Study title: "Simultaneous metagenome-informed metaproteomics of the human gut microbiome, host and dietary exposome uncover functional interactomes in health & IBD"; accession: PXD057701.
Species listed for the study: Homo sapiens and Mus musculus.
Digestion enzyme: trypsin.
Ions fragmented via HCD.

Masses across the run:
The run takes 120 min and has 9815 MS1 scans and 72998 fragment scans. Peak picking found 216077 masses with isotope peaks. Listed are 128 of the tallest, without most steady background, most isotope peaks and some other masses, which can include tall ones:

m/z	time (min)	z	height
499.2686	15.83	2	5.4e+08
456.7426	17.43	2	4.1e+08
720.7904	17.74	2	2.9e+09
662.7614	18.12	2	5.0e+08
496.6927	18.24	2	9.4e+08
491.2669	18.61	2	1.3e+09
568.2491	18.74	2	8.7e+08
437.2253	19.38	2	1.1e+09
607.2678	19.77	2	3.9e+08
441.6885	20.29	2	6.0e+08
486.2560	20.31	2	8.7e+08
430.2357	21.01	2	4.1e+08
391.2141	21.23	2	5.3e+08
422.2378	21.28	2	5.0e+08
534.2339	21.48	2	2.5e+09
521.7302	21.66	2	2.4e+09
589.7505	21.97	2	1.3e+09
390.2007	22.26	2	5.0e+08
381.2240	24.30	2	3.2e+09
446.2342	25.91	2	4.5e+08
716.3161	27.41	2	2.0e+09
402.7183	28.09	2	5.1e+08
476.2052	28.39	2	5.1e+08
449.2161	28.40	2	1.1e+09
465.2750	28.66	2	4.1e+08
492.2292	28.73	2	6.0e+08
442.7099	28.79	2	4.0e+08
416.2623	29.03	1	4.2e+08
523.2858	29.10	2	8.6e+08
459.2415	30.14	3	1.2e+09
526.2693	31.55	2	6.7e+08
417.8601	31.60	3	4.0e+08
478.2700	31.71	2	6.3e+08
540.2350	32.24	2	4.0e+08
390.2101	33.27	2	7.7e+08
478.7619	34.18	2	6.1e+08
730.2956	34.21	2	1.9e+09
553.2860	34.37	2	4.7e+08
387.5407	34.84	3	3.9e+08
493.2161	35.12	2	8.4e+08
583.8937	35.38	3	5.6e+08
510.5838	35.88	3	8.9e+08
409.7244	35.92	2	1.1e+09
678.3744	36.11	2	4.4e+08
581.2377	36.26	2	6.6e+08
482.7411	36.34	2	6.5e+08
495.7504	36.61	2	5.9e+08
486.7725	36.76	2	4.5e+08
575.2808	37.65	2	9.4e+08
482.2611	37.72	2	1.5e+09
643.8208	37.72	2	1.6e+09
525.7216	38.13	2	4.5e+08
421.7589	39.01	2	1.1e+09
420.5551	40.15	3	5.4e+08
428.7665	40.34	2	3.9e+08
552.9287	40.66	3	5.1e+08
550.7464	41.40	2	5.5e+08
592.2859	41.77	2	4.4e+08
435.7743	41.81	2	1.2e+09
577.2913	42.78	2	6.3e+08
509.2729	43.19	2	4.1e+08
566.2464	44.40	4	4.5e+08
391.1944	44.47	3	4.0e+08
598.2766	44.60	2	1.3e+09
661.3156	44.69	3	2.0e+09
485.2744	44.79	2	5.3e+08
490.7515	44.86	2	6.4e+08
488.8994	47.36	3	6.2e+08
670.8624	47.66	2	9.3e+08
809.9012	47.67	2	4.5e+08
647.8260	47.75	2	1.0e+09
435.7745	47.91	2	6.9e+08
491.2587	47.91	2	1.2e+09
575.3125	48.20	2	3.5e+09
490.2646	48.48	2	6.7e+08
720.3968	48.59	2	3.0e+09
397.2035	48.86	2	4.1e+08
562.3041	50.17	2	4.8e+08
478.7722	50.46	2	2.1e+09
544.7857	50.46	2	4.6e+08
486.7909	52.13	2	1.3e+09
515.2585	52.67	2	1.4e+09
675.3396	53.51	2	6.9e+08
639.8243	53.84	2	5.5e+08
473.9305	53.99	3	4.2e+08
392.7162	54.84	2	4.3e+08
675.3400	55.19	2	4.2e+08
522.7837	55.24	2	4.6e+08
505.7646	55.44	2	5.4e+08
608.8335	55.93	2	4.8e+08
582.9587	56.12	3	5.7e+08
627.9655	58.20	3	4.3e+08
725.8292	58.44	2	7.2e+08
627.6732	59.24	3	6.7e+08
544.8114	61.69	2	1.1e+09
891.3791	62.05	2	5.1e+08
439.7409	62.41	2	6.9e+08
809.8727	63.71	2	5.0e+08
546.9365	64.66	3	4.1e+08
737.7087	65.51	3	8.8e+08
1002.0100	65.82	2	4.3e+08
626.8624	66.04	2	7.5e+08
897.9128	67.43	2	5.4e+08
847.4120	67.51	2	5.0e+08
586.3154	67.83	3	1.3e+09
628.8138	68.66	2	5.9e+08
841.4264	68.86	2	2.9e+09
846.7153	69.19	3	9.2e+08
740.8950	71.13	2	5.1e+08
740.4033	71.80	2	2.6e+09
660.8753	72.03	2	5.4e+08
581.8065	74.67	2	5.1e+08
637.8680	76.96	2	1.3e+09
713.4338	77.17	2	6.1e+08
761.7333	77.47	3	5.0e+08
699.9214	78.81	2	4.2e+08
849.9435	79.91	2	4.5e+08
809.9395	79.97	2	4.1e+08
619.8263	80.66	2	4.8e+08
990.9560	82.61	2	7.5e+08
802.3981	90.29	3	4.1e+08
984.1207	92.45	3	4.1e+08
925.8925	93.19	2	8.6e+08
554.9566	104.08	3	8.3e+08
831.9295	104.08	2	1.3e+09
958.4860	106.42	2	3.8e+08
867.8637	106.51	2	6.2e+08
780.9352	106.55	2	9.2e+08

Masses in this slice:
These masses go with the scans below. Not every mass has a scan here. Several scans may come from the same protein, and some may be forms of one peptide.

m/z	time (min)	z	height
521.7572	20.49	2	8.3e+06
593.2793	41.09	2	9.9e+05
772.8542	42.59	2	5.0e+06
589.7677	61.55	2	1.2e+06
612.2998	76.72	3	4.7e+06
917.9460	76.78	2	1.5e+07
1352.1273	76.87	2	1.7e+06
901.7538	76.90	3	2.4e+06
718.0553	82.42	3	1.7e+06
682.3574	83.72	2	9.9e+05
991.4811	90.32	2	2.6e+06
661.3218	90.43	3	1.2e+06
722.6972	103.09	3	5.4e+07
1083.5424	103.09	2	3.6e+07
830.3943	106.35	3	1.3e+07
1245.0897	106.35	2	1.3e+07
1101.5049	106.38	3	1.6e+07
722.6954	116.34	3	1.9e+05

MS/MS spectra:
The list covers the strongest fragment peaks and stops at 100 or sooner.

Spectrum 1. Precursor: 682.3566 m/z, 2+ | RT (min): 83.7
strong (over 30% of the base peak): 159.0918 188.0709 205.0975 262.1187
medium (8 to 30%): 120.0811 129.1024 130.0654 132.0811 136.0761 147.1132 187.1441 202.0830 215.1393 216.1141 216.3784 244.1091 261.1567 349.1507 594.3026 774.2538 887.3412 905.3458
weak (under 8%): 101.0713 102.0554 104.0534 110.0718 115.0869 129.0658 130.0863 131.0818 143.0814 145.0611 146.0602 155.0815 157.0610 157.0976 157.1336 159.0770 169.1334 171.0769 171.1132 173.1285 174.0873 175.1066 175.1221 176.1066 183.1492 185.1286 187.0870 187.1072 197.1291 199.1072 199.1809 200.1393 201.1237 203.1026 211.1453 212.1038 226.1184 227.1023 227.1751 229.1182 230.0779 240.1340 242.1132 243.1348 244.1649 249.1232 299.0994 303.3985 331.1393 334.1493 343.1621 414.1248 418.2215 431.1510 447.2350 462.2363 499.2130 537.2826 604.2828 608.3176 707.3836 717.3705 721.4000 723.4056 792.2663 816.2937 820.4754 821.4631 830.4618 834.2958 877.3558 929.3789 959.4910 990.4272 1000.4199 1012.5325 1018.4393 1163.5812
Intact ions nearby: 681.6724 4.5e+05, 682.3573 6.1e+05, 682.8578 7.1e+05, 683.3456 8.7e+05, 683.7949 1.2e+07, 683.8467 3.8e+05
Peak annotations: 147.1132: y1 | 261.1567: y2 | 447.2350: y3 | 594.3026: y4 | 707.3836: y5 | 820.4754: y6 | 202.0830: b2 | 431.1510: b4 | 129.1024: y1-H2O | 130.0863: y1-NH3 | 299.0994: b3-NH3 | 414.1248: b4-NH3 | 174.0873: a2 | 120.0811: imm F | 159.0918: imm W
Peptide matches:
  NSNDILIFWNK 0.99

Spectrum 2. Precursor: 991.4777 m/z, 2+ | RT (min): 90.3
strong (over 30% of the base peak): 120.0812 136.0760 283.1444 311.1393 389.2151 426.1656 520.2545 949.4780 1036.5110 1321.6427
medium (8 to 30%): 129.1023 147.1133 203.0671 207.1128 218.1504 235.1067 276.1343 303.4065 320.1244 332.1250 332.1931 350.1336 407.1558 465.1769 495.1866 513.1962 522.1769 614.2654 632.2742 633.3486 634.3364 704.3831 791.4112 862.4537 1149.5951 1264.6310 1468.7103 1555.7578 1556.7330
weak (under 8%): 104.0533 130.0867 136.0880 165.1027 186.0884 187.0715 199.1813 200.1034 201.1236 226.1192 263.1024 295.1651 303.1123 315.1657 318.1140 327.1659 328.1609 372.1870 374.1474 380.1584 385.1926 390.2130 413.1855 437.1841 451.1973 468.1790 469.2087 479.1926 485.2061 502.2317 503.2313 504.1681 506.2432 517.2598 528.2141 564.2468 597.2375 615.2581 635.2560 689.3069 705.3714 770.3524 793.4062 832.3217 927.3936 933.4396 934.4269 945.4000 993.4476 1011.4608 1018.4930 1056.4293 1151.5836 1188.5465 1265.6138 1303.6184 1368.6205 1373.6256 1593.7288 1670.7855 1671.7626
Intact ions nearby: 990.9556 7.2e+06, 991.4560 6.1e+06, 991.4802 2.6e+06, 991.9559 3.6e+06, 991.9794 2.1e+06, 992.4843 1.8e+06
Peak annotations: none made
Peptide matches: unknown

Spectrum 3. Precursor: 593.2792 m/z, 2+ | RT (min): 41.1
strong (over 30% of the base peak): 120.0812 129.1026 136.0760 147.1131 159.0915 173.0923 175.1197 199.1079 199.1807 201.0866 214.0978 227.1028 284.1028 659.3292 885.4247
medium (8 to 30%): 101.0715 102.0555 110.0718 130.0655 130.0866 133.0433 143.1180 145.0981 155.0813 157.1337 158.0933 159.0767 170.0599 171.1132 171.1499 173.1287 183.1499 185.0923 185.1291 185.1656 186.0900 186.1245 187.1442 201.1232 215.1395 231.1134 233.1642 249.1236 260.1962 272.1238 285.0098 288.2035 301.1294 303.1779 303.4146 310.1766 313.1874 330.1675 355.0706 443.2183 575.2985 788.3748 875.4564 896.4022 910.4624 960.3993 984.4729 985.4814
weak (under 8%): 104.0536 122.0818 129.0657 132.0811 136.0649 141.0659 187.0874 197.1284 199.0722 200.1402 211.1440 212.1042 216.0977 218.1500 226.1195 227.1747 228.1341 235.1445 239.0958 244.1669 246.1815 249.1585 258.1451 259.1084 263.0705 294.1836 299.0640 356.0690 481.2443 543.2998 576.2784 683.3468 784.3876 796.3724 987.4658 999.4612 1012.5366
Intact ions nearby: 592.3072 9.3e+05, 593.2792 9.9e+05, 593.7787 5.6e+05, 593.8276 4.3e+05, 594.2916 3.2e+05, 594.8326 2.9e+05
Peak annotations: 175.1197: y1 | 288.2035: y2 | 659.3292: y5 | 330.1675: y5^2 | 788.3748: y6 | 885.4247: y7 | 443.2183: y7^2 | 999.4612: y8 | 301.1294: b2 | 158.0933: y1-NH3 | 284.1028: b2-NH3 | 102.0555: imm E | 133.0433: imm C(cam) | 159.0915: imm W
Peptide matches:
  WNPEPNC[Carbamidomethyl]IR 0.99

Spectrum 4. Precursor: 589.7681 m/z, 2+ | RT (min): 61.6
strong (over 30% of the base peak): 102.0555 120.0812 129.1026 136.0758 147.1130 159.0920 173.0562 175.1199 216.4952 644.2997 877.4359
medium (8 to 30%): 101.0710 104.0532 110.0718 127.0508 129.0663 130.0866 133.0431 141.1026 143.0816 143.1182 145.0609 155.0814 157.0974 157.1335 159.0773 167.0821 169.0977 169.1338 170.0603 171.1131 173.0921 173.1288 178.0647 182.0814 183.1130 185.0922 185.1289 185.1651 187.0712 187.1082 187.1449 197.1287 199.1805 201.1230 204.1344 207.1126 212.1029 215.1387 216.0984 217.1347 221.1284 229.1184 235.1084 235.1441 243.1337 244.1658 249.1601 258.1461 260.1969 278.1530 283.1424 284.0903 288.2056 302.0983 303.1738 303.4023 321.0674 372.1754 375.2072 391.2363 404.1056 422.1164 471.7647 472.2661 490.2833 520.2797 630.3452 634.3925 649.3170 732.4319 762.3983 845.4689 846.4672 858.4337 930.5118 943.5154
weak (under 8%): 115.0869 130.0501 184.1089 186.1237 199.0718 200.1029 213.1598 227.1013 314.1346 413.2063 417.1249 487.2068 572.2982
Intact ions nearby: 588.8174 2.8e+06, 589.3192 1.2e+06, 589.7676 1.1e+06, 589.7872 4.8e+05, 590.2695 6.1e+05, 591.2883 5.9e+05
Peak annotations: 147.1130: y1 | 278.1530: y2 | 391.2363: y3 | 520.2797: y4 | 649.3170: y5 | 762.3983: y6 | 877.4359: y7 | 173.0562: b2 | 302.0983: b3 | 417.1249: b4 | 129.1026: y1-H2O | 130.0866: y1-NH3 | 284.0903: b3-H2O | 145.0609: a2 | 102.0555: imm E | 104.0532: imm M
Peptide matches:
  DGEDLEELMK 0.99

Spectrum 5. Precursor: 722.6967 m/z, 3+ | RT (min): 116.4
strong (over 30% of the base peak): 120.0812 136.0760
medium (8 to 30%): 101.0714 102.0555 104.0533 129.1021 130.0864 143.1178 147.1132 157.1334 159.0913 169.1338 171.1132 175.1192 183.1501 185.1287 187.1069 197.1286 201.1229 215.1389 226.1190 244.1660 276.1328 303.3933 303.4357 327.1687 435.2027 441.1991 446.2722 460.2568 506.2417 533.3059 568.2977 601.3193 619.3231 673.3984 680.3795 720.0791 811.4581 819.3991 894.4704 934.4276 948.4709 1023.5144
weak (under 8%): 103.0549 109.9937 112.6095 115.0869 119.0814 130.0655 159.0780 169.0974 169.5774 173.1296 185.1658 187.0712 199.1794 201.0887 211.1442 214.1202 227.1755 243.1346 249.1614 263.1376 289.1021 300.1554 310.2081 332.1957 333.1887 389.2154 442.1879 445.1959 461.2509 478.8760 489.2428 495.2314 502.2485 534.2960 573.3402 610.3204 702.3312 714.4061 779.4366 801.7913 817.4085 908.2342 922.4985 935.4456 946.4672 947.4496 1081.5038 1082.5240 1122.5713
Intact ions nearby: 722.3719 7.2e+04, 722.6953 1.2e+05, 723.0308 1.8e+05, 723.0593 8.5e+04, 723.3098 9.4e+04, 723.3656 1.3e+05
Peak annotations: 147.1132: y1 | 435.2027: y3 | 506.2417: y4 | 619.3231: y5 | 819.3991: y7 | 934.4276: y8 | 1081.5038: y9 | 185.1287: b2 | 332.1957: b3 | 460.2568: b4 | 573.3402: b5 | 129.1021: y1-H2O | 130.0864: y1-NH3 | 157.1334: a2 | 327.1687: int(PQT) | 101.0714: imm Q | 102.0555: imm E | 120.0812: imm F | 159.0913: imm W
Peptide matches:
  ALFQIPQTWFDAELAC[Carbamidomethyl]QK 0.99

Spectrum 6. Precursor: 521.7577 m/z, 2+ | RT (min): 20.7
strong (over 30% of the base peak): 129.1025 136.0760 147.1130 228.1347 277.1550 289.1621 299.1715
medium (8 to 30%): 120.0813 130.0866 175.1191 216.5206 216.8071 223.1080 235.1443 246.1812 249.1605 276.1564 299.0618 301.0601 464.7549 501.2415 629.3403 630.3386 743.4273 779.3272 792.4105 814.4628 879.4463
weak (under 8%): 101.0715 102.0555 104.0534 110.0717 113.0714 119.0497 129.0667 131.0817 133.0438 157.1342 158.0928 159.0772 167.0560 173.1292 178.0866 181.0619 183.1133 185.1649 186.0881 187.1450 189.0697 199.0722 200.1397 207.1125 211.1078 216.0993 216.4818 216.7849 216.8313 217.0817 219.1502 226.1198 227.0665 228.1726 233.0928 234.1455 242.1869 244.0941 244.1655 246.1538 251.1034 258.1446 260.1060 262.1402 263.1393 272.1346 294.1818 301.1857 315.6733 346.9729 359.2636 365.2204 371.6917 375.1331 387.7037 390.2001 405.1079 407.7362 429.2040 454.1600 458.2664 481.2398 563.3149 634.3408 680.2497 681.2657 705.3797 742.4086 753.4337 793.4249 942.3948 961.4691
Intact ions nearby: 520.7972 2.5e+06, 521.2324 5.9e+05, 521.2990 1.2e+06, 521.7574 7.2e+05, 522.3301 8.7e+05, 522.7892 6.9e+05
Peak annotations: 147.1130: y1 | 234.1455: y2 | 634.3408: y6 | 705.3797: y7 | 792.4105: y8 | 879.4463: y9 | 251.1034: b2 | 129.1025: y1-H2O | 130.0866: y1-NH3 | 387.7037: y8-H2O^2 | 233.0928: b2-H2O | 223.1080: a2 | 102.0555: imm E | 136.0760: imm Y
Peptide matches:
  YSSASEAISK 0.85
  none of these 0.15

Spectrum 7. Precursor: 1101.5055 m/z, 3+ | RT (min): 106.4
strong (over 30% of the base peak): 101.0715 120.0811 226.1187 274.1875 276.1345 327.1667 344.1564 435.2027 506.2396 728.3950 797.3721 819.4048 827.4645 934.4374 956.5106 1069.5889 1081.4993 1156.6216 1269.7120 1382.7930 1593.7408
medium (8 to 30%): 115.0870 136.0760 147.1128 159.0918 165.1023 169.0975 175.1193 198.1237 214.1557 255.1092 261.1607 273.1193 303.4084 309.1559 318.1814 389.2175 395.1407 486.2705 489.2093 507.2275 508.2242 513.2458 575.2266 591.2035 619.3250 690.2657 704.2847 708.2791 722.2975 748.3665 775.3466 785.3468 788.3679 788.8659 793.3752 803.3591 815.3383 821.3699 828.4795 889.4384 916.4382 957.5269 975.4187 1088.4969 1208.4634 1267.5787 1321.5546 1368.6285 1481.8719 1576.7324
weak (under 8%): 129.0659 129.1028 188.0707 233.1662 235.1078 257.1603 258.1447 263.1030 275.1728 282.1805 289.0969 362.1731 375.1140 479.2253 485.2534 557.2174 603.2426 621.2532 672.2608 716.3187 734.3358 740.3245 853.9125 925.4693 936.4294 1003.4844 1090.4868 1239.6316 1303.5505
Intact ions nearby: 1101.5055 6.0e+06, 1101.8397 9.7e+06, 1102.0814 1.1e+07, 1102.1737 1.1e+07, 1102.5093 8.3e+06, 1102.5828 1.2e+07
Relative to scan 5, the neutral mass is about 1136.43 Da heavier. The peaks in common include that scan's y1, y3, y4, y5, y7, y8 and y9. Shifted by that mass: that scan's b2 to 1321.5546 (b12 here).
Peak annotations: 147.1128: y1 | 275.1728: y2 | 435.2027: y3 | 506.2396: y4 | 619.3250: y5 | 748.3665: y6 | 819.4048: y7 | 934.4374: y8 | 1081.4993: y9 | 1267.5787: y10 | 1368.6285: y11 | 1593.7408: y13 | 797.3721: y13^2 | 853.9125: y14^2 | 273.1193: b3 | 344.1564: b4 | 1208.4634: b11 | 1321.5546: b12 | 129.1028: y1-H2O | 257.1603: y2-H2O | 258.1447: y2-NH3 | 788.3679: y13-H2O^2 | 788.8659: y13-NH3^2 | 255.1092: b3-H2O | 489.2093: b5-H2O | 1303.5505: b12-H2O | 309.1559: int(PQT-H2O) | 327.1667: int(PQT) | 395.1407: int(C[Carbamidomethyl]YA) | 486.2705: int(FQIP) | 508.2242: int(C[Carbamidomethyl]YAL) | 513.2458: int(PQTW) | 775.3466: int(PQTWFD) | 101.0715: imm Q | 120.0811: imm F | 136.0760: imm Y | 159.0918: imm W
Peptide matches:
  GSQAYGSYC[Carbamidomethyl]YALFQIPQTWFDAELAC[Carbamidomethyl]QK 0.99
Probable co-eluting peptide: LSSGDDFVLLSLEVPLEDVR, 2+, precursor 1102.08. Ions: 175.1193: y1 | 274.1875: y2 | 389.2175: y3 | 722.2975: b7 | 728.3950: y6 | 821.3699: b8 | 827.4645: y7 | 956.5106: y8 | 1069.5889: y9 | 1156.6216: y10 | 1269.7120: y11 | 1382.7930: y12

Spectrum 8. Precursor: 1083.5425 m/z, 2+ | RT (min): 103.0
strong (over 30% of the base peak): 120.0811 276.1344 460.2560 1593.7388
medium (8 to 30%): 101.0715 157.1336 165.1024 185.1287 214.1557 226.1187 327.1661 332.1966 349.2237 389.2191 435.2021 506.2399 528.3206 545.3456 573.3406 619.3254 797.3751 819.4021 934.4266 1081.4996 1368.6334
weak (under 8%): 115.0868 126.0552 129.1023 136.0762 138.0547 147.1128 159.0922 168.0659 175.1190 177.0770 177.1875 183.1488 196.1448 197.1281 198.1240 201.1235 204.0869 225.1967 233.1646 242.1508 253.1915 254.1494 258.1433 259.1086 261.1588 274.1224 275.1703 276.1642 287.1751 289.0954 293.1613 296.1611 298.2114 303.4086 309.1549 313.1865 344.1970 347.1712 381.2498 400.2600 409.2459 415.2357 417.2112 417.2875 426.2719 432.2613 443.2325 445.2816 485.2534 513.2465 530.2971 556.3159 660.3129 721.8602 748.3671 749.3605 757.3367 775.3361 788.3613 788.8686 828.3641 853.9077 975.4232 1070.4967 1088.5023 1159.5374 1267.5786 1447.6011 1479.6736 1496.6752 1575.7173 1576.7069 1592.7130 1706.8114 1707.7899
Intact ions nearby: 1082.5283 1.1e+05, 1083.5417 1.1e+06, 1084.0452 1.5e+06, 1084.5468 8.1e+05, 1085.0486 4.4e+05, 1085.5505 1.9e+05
Same neutral mass as scan 5, at another charge, but 13 min earlier. Shared peaks include that scan's b5, y1, y3, y4, y5, y7, y8 and y9.
Peak annotations: 147.1128: y1 | 275.1703: y2 | 435.2021: y3 | 506.2399: y4 | 619.3254: y5 | 748.3671: y6 | 819.4021: y7 | 934.4266: y8 | 1081.4996: y9 | 1267.5786: y10 | 1368.6334: y11 | 1496.6752: y12 | 1593.7388: y13 | 797.3751: y13^2 | 1706.8114: y14 | 853.9077: y14^2 | 185.1287: b2 | 332.1966: b3 | 460.2560: b4 | 573.3406: b5 | 129.1023: y1-H2O | 258.1433: y2-NH3 | 1575.7173: y13-H2O | 1576.7069: y13-NH3 | 788.3613: y13-H2O^2 | 443.2325: b4-NH3 | 556.3159: b5-NH3 | 157.1336: a2 | 432.2613: a4 | 545.3456: a5 | 198.1240: int(PQ-CO) | 214.1557: int(QI-CO) | 226.1187: int(PQ) | 233.1646: int(LF-CO) | 242.1508: int(QI) | 261.1588: int(LF) | 276.1344: int(FQ) | 289.0954: int(C[Carbamidomethyl]Q) | 309.1549: int(PQT-H2O) | 327.1661: int(PQT) | 389.2191: int(LFQ) | 513.2465: int(PQTW) | 660.3129: int(PQTWF) | 101.0715: imm Q | 120.0811: imm F | 159.0922: imm W | 788.8686: y13-H2O^2 iso1
Peptide matches:
  ALFQIPQTWFDAELAC[Carbamidomethyl]QK 0.99

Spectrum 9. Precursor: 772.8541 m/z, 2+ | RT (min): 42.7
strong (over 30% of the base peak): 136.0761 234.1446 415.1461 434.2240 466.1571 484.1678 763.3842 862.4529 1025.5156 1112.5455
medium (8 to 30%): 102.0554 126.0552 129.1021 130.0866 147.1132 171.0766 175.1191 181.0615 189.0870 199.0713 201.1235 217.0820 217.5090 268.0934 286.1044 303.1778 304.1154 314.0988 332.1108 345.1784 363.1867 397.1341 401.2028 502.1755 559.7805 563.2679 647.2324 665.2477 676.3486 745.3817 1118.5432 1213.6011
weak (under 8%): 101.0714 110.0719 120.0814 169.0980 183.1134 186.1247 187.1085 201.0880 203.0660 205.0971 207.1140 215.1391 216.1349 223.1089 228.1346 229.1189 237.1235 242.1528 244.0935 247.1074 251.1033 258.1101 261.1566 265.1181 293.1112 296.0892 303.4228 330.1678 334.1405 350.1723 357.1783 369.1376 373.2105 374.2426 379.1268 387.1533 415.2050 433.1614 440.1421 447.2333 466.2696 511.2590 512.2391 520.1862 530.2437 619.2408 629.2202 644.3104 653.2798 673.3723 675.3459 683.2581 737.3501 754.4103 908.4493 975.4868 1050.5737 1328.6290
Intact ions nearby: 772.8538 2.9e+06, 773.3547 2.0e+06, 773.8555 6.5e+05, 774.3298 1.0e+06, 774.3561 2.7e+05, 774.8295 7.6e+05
Peak annotations: 147.1132: y1 | 234.1446: y2 | 363.1867: y3 | 434.2240: y4 | 563.2679: y5 | 676.3486: y6 | 763.3842: y7 | 862.4529: y8 | 1025.5156: y9 | 1112.5455: y10 | 1213.6011: y11 | 1328.6290: y12 | 217.0820: b2 | 332.1108: b3 | 433.1614: b4 | 520.1862: b5 | 683.2581: b6 | 129.1021: y1-H2O | 130.0866: y1-NH3 | 216.1349: y2-H2O | 345.1784: y3-H2O | 745.3817: y7-H2O | 199.0713: b2-H2O | 314.0988: b3-H2O | 415.1461: b4-H2O | 502.1755: b5-H2O | 665.2477: b6-H2O | 102.0554: a1 | 189.0870: a2 | 304.1154: a3 | 169.0980: int(VS-H2O) | 183.1134: int(SL-H2O) | 187.1085: int(VS) | 201.0880: int(EA) | 201.1235: int(SL) | 203.0660: int(SD) | 223.1089: int(SY-CO) | 251.1033: int(SY) | 330.1678: int(SLE) | 350.1723: int(SYV) | 401.2028: int(SLEA) | 136.0761: imm Y
Peptide matches:
  ESDTSYVSLEAESK 0.99

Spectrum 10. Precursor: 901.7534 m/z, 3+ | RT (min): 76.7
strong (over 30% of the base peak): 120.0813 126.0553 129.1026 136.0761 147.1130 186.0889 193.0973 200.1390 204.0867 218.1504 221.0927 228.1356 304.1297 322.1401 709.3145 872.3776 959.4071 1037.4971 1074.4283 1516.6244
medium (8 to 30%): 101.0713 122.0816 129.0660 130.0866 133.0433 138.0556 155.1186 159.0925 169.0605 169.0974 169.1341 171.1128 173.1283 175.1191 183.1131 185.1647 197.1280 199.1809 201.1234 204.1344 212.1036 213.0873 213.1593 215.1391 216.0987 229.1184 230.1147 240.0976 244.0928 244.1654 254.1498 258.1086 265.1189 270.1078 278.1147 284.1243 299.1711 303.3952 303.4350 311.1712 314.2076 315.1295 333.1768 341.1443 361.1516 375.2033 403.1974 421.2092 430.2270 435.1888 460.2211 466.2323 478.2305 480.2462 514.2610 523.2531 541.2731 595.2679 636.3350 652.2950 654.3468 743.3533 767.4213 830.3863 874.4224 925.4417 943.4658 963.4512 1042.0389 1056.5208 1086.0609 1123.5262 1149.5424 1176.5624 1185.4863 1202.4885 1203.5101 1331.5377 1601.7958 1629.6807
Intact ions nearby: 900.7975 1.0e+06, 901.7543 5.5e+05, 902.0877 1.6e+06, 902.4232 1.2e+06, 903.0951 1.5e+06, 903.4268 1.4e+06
Peak annotations: 147.1130: y1 | 218.1504: y2 | 333.1768: y3 | 480.2462: y4 | 595.2679: y5 | 652.2950: y6 | 709.3145: y7 | 872.3776: y8 | 959.4071: y9 | 1074.4283: y10 | 1202.4885: y11 | 1331.5377: y12 | 1516.6244: y14 | 221.0927: b2 | 322.1401: b3 | 421.2092: b4 | 478.2305: b5 | 129.1026: y1-H2O | 130.0866: y1-NH3 | 200.1390: y2-H2O | 201.1234: y2-NH3 | 963.4512: y18-NH3^2 | 304.1297: b3-H2O | 403.1974: b4-H2O | 460.2211: b5-H2O | 193.0973: a2 | 171.1128: int(LG) | 186.0889: int(GQ) | 213.0873: int(PD) | 216.0987: int(QD-CO) | 230.1147: int(QE-CO) | 240.0976: int(QE-H2O) | 244.0928: int(QD) | 254.1498: int(VGP) | 258.1086: int(QE) | 265.1189: int(YT) | 270.1078: int(GPD) | 278.1147: int(YGG) | 284.1243: int(PDA) | 299.1711: int(LGQ) | 314.2076: int(SII) | 315.1295: int(GQE) | 341.1443: int(GPDA) | 101.0713: imm Q | 120.0813: imm F | 136.0761: imm Y
Peptide matches:
  GYTVGPDASIILGQEQDSYGGDFDAK 0.99

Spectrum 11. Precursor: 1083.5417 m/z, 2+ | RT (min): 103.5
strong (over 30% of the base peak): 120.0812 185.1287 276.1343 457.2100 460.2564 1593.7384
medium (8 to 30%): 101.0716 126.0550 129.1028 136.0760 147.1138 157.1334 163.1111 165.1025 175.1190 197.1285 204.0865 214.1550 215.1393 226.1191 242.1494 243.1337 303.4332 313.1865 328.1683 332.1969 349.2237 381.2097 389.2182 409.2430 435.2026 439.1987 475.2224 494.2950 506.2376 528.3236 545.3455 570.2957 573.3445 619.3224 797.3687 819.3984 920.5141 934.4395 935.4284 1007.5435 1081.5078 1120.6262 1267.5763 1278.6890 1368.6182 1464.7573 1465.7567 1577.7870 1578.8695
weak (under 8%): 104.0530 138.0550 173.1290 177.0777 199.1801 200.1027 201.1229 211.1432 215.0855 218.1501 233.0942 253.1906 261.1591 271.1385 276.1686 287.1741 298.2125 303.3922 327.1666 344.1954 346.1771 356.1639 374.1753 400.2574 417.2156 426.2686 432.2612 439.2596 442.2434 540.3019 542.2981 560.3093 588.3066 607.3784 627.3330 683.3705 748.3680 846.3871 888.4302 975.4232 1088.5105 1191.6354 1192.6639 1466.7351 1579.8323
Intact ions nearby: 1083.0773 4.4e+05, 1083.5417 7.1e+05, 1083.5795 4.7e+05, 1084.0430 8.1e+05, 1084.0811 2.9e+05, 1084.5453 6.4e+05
Same neutral mass as scan 5, in a different charge state, but 13 min earlier. The peaks in common include that scan's b5, y1, y3, y4, y5, y7, y8 and y9.
Peak annotations: 147.1138: y1 | 435.2026: y3 | 506.2376: y4 | 619.3224: y5 | 748.3680: y6 | 819.3984: y7 | 934.4395: y8 | 1081.5078: y9 | 1267.5763: y10 | 1368.6182: y11 | 1593.7384: y13 | 797.3687: y13^2 | 185.1287: b2 | 332.1969: b3 | 460.2564: b4 | 573.3445: b5 | 129.1028: y1-H2O | 442.2434: b4-H2O | 157.1334: a2 | 432.2612: a4 | 545.3455: a5 | 327.1666: int(PQT) | 389.2182: int(LFQ) | 101.0716: imm Q | 120.0812: imm F
Peptide matches:
  ALFQIPQTWFDAELAC[Carbamidomethyl]QK 0.99

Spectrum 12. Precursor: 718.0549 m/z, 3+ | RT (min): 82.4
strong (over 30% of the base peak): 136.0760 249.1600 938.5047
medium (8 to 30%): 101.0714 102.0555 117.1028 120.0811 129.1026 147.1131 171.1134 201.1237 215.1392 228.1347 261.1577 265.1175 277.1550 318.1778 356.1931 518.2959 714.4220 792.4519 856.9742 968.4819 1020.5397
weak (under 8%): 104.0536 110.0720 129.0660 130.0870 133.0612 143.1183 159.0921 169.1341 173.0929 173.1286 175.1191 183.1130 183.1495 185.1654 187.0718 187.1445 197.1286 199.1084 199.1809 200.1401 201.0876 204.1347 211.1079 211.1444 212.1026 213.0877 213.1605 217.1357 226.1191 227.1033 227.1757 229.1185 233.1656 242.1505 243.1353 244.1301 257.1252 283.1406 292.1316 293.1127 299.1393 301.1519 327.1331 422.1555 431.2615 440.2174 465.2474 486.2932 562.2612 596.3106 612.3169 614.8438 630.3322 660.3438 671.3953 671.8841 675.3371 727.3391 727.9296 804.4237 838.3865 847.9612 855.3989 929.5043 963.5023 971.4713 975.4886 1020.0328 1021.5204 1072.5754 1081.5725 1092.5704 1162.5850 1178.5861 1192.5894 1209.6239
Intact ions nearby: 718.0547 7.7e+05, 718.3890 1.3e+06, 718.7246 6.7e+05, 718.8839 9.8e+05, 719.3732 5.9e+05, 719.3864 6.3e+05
Peak annotations: 147.1131: y1 | 261.1577: y2 | 318.1778: y3 | 431.2615: y4 | 518.2959: y5 | 714.4220: y7 | 1072.5754: y10 | 614.8438: y11^2 | 671.3953: y12^2 | 727.9296: y13^2 | 792.4519: y14^2 | 856.9742: y15^2 | 938.5047: y16^2 | 1020.0328: y17^2 | 277.1550: b2 | 440.2174: b3 | 129.1026: y1-H2O | 130.0870: y1-NH3 | 244.1301: y2-NH3 | 301.1519: y3-NH3 | 847.9612: y15-H2O^2 | 929.5043: y16-H2O^2 | 249.1600: a2 | 143.1183: int(IG-CO) | 169.1341: int(PV-CO) | 171.1134: int(IG) | 173.1286: int(SI-CO) | 183.1130: int(SI-H2O) | 197.1286: int(PV) | 199.1809: int(IL-CO) | 201.1237: int(SI) | 212.1026: int(PN) | 215.1392: int(EI-CO) | 227.1757: int(IL) | 243.1353: int(EI) | 265.1175: int(YE-CO) | 293.1127: int(YE) | 299.1393: int(YY-CO) | 327.1331: int(YY) | 422.1555: int(YEE) | 102.0555: imm E | 120.0811: imm F | 136.0760: imm Y | 1020.5397: y17^2 iso1
Peptide matches:
  LYYEEILRPNFPVSIGNK 0.99
Probable co-eluting peptide: VQQLLQDFFNGK, 2+, precursor 718.88. Ions: 204.1347: y2 | 228.1347: b2 | 356.1931: b3 | 465.2474: y4 | 612.3169: y5 | 727.3391: y6 | 855.3989: y7 | 968.4819: y8 | 1081.5725: y9 | 1209.6239: y10

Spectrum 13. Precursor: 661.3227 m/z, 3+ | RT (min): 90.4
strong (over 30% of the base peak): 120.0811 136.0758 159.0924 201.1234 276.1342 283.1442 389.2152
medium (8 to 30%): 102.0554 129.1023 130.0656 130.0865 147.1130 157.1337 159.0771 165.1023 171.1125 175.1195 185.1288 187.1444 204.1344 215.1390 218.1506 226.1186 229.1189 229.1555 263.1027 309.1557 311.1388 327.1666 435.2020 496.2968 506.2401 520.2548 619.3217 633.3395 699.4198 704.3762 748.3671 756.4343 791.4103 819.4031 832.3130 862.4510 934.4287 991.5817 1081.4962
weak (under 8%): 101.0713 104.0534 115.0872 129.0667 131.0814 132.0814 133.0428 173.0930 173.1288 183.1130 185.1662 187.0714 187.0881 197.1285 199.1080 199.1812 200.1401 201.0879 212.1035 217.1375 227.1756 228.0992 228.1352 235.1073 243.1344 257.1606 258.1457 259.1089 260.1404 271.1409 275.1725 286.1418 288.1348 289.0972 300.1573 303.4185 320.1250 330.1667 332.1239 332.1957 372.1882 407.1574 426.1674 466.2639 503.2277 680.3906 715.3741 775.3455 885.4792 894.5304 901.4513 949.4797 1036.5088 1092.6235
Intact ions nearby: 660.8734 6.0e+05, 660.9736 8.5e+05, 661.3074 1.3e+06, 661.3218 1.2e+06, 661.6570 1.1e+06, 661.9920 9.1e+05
Compared with scan 5, the neutral mass is about 184.12 Da lighter. The peaks in common include that scan's y1, y3, y4, y5, y7, y8 and y9. Shifted by that mass: scan 5's b4 to 276.1342 (b2 here), b5 to 389.2152 (b3 here).
Peak annotations: 147.1130: y1 | 275.1725: y2 | 435.2020: y3 | 506.2401: y4 | 619.3217: y5 | 748.3671: y6 | 819.4031: y7 | 934.4287: y8 | 1081.4962: y9 | 276.1342: b2 | 389.2152: b3 | 715.3741: b6 | 901.4513: b7 | 129.1023: y1-H2O | 130.0865: y1-NH3 | 257.1606: y2-H2O | 258.1457: y2-NH3 | 259.1089: b2-NH3 | 372.1882: b3-NH3 | 309.1557: int(PQT-H2O) | 327.1666: int(PQT) | 775.3455: int(PQTWFD) | 101.0713: imm Q | 102.0554: imm E | 120.0811: imm F | 133.0428: imm C(cam) | 159.0924: imm W
Peptide matches:
  FQIPQTWFDAELAC[Carbamidomethyl]QK 0.99

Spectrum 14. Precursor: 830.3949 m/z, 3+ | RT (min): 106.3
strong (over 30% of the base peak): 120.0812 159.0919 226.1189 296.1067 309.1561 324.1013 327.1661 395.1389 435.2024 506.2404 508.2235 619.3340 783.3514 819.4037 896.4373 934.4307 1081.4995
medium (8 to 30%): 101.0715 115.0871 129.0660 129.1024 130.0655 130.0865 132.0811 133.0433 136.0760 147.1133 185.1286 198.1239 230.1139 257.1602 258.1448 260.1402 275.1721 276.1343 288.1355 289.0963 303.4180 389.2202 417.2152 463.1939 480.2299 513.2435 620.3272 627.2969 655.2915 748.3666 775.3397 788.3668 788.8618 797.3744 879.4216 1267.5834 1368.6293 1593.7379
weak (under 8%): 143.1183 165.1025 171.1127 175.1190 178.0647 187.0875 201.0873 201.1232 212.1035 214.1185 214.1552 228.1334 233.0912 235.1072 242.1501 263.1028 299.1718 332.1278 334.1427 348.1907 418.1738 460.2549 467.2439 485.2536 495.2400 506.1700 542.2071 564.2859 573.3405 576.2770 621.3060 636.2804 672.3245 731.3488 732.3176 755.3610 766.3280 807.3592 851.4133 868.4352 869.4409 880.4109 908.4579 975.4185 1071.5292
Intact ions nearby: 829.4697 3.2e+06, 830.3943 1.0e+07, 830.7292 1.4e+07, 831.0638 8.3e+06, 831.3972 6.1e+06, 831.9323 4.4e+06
Compared with scan 8, this peptide measures about 323.09 Da heavier. The peaks in common include that scan's y6, y7, y8, y9, y10, y11, y13 and y13^2. Moved by the same mass: that scan's b2 to 508.2235 (b4 here), b3 to 655.2915 (b5 here), b4 to 783.3514 (b6 here), b5 to 896.4373 (b7 here).
Peak annotations: 147.1133: y1 | 275.1721: y2 | 435.2024: y3 | 506.2404: y4 | 748.3666: y6 | 819.4037: y7 | 934.4307: y8 | 1081.4995: y9 | 1267.5834: y10 | 1368.6293: y11 | 1593.7379: y13 | 797.3744: y13^2 | 324.1013: b2 | 395.1389: b3 | 508.2235: b4 | 655.2915: b5 | 783.3514: b6 | 896.4373: b7 | 129.1024: y1-H2O | 130.0865: y1-NH3 | 257.1602: y2-H2O | 258.1448: y2-NH3 | 418.1738: y3-NH3 | 788.3668: y13-H2O^2 | 788.8618: y13-NH3^2 | 766.3280: b6-NH3 | 133.0433: a1 | 296.1067: a2 | 480.2299: a4 | 627.2969: a5 | 755.3610: a6 | 868.4352: a7 | 185.1286: int(AL) | 198.1239: int(PQ-CO) | 201.0873: int(AE) | 212.1035: int(QT-H2O) | 214.1552: int(QI-CO) | 226.1189: int(PQ) | 230.1139: int(QT) | 235.1072: int(YA) | 242.1501: int(QI) | 260.1402: int(TW-CO) | 263.1028: int(FD) | 276.1343: int(FQ) | 288.1355: int(TW) | 289.0963: int(C[Carbamidomethyl]Q) | 309.1561: int(PQT-H2O) | 327.1661: int(PQT) | 334.1427: int(FDA) | 348.1907: int(YAL) | 389.2202: int(LFQ) | 460.2549: int(ALFQ) | 513.2435: int(PQTW) | 775.3397: int(PQTWFD) | 101.0715: imm Q | 120.0812: imm F | 136.0760: imm Y | 159.0919: imm W | 869.4409: a7 iso1
Peptide matches:
  C[Carbamidomethyl]YALFQIPQTWFDAELAC[Carbamidomethyl]QK 0.99

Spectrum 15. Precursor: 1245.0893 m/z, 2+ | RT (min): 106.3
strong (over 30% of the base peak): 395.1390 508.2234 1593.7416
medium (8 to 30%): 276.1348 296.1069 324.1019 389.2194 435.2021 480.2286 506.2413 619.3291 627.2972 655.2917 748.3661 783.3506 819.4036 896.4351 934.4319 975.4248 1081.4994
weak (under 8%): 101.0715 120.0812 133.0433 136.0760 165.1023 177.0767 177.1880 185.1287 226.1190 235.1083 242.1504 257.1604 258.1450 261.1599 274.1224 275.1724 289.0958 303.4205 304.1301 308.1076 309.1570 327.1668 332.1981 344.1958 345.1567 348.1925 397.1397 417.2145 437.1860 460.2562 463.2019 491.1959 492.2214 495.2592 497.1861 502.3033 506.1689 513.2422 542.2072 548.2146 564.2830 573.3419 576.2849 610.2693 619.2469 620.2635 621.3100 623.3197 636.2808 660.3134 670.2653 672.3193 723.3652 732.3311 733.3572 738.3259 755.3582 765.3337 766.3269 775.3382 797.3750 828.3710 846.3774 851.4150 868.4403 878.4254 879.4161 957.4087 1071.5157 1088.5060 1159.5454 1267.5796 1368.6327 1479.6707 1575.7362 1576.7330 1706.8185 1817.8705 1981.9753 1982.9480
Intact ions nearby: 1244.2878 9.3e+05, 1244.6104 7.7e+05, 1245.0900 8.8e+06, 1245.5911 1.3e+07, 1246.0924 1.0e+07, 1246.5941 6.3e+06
Same neutral mass as scan 14, in a different charge state and at about the same time. Shared peaks include scan 14's y6, y7, y8, y9, y10, y11, y13 and y13^2.
Peak annotations: 275.1724: y2 | 435.2021: y3 | 506.2413: y4 | 619.3291: y5 | 748.3661: y6 | 819.4036: y7 | 934.4319: y8 | 1081.4994: y9 | 1267.5796: y10 | 1368.6327: y11 | 1593.7416: y13 | 797.3750: y13^2 | 1706.8185: y14 | 324.1019: b2 | 395.1390: b3 | 508.2234: b4 | 655.2917: b5 | 783.3506: b6 | 896.4351: b7 | 257.1604: y2-H2O | 258.1450: y2-NH3 | 1479.6707: y12-NH3 | 1575.7362: y13-H2O | 1817.8705: y15-NH3 | 765.3337: b6-H2O | 766.3269: b6-NH3 | 878.4254: b7-H2O | 879.4161: b7-NH3 | 133.0433: a1 | 296.1069: a2 | 480.2286: a4 | 627.2972: a5 | 755.3582: a6 | 868.4403: a7 | 185.1287: int(AL) | 226.1190: int(PQ) | 235.1083: int(YA) | 242.1504: int(QI) | 261.1599: int(LF) | 276.1348: int(FQ) | 289.0958: int(C[Carbamidomethyl]Q) | 309.1570: int(PQT-H2O) | 327.1668: int(PQT) | 332.1981: int(ALF) | 345.1567: int(LAC[Carbamidomethyl]) | 348.1925: int(YAL) | 389.2194: int(LFQ) | 460.2562: int(ALFQ) | 495.2592: int(YALF) | 502.3033: int(LFQI) | 660.3134: int(PQTWF) | 775.3382: int(PQTWFD) | 101.0715: imm Q | 120.0812: imm F | 136.0760: imm Y | 1576.7330: y13-H2O iso1
Peptide matches:
  C[Carbamidomethyl]YALFQIPQTWFDAELAC[Carbamidomethyl]QK 0.99

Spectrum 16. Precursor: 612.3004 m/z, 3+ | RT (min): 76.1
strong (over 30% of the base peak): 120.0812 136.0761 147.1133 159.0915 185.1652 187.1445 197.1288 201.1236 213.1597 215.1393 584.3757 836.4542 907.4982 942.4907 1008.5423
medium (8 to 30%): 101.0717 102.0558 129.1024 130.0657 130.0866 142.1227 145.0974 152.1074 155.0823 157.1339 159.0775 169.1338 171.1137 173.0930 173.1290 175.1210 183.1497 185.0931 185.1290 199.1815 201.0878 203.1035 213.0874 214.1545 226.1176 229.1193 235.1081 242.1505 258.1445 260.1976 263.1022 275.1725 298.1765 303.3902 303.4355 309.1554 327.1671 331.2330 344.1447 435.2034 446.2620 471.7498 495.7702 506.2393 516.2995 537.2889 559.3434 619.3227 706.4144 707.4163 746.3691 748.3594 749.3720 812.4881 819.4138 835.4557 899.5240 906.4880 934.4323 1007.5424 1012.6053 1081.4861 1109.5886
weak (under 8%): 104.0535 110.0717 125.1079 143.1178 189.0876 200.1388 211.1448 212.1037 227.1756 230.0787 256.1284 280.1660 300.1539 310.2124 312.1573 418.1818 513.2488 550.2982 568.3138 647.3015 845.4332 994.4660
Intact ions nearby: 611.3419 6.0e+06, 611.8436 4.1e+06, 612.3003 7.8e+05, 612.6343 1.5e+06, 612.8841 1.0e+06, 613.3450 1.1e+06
Against scan 13, the neutral mass is about 147.07 Da lighter. Recurring here: that scan's y2, y3, y4, y5, y6, y7, y8 and y9. Moved by the same mass: that scan's b3 to 242.1505 (b2 here), b6 to 568.3138 (b5 here).
Peak annotations: 147.1133: y1 | 275.1725: y2 | 435.2034: y3 | 506.2393: y4 | 619.3227: y5 | 748.3594: y6 | 819.4138: y7 | 934.4323: y8 | 1081.4861: y9 | 242.1505: b2 | 568.3138: b5 | 129.1024: y1-H2O | 130.0866: y1-NH3 | 258.1445: y2-NH3 | 418.1818: y3-NH3 | 550.2982: b5-H2O | 101.0717: a1 | 214.1545: a2 | 309.1554: int(PQT-H2O) | 327.1671: int(PQT) | 513.2488: int(PQTW) | 102.0558: imm E | 120.0812: imm F | 159.0915: imm W
Peptide matches:
  QIPQTWFDAELAC[Carbamidomethyl]QK 0.99

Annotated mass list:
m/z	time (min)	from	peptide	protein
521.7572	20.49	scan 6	YSSASEAISK	Ca1
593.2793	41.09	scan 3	WNPEPNC[Carbamidomethyl]IR	Cfhr4
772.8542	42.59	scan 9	ESDTSYVSLEAESK	Crp
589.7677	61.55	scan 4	DGEDLEELMK	Pls1
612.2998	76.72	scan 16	QIPQTWFDAELAC[Carbamidomethyl]QK	Reg3b
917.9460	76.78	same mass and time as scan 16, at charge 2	QIPQTWFDAELAC[Carbamidomethyl]QK	Reg3b
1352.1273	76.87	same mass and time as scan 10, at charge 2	GYTVGPDASIILGQEQDSYGGDFDAK	Crp
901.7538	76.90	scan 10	GYTVGPDASIILGQEQDSYGGDFDAK	Crp
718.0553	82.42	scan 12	LYYEEILRPNFPVSIGNK	Cfhr4
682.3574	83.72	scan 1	NSNDILIFWNK	Crp
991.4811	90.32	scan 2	unknown	-
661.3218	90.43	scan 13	FQIPQTWFDAELAC[Carbamidomethyl]QK	Reg3b
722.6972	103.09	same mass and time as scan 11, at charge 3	ALFQIPQTWFDAELAC[Carbamidomethyl]QK	Reg3b
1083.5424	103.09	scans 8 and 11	ALFQIPQTWFDAELAC[Carbamidomethyl]QK	Reg3b
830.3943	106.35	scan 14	C[Carbamidomethyl]YALFQIPQTWFDAELAC[Carbamidomethyl]QK	Reg3b
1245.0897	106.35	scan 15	C[Carbamidomethyl]YALFQIPQTWFDAELAC[Carbamidomethyl]QK	Reg3b
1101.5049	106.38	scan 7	GSQAYGSYC[Carbamidomethyl]YALFQIPQTWFDAELAC[Carbamidomethyl]QK	Reg3b
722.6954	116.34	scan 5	ALFQIPQTWFDAELAC[Carbamidomethyl]QK	Reg3b

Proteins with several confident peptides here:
- Scans 1, 9 and 10: 3 peptides of C-reactive protein (Crp, P14847, Mus musculus). These scans cover residues 33-46, 78-88 and 143-168 of its 225 residues.
- Scans 3 and 12: 2 peptides of Complement factor H-related protein C (Cfhr4, Q0KHD3, Mus musculus). These scans cover residues 38-55 and 500-508 of its 879 residues.
- Scans 5, 7, 8, 11, 13, 14, 15 and 16: 5 peptides of Regenerating islet-derived protein 3-beta (Reg3b, P35230, Mus musculus). These scans cover residues 43-70 of its 175 residues.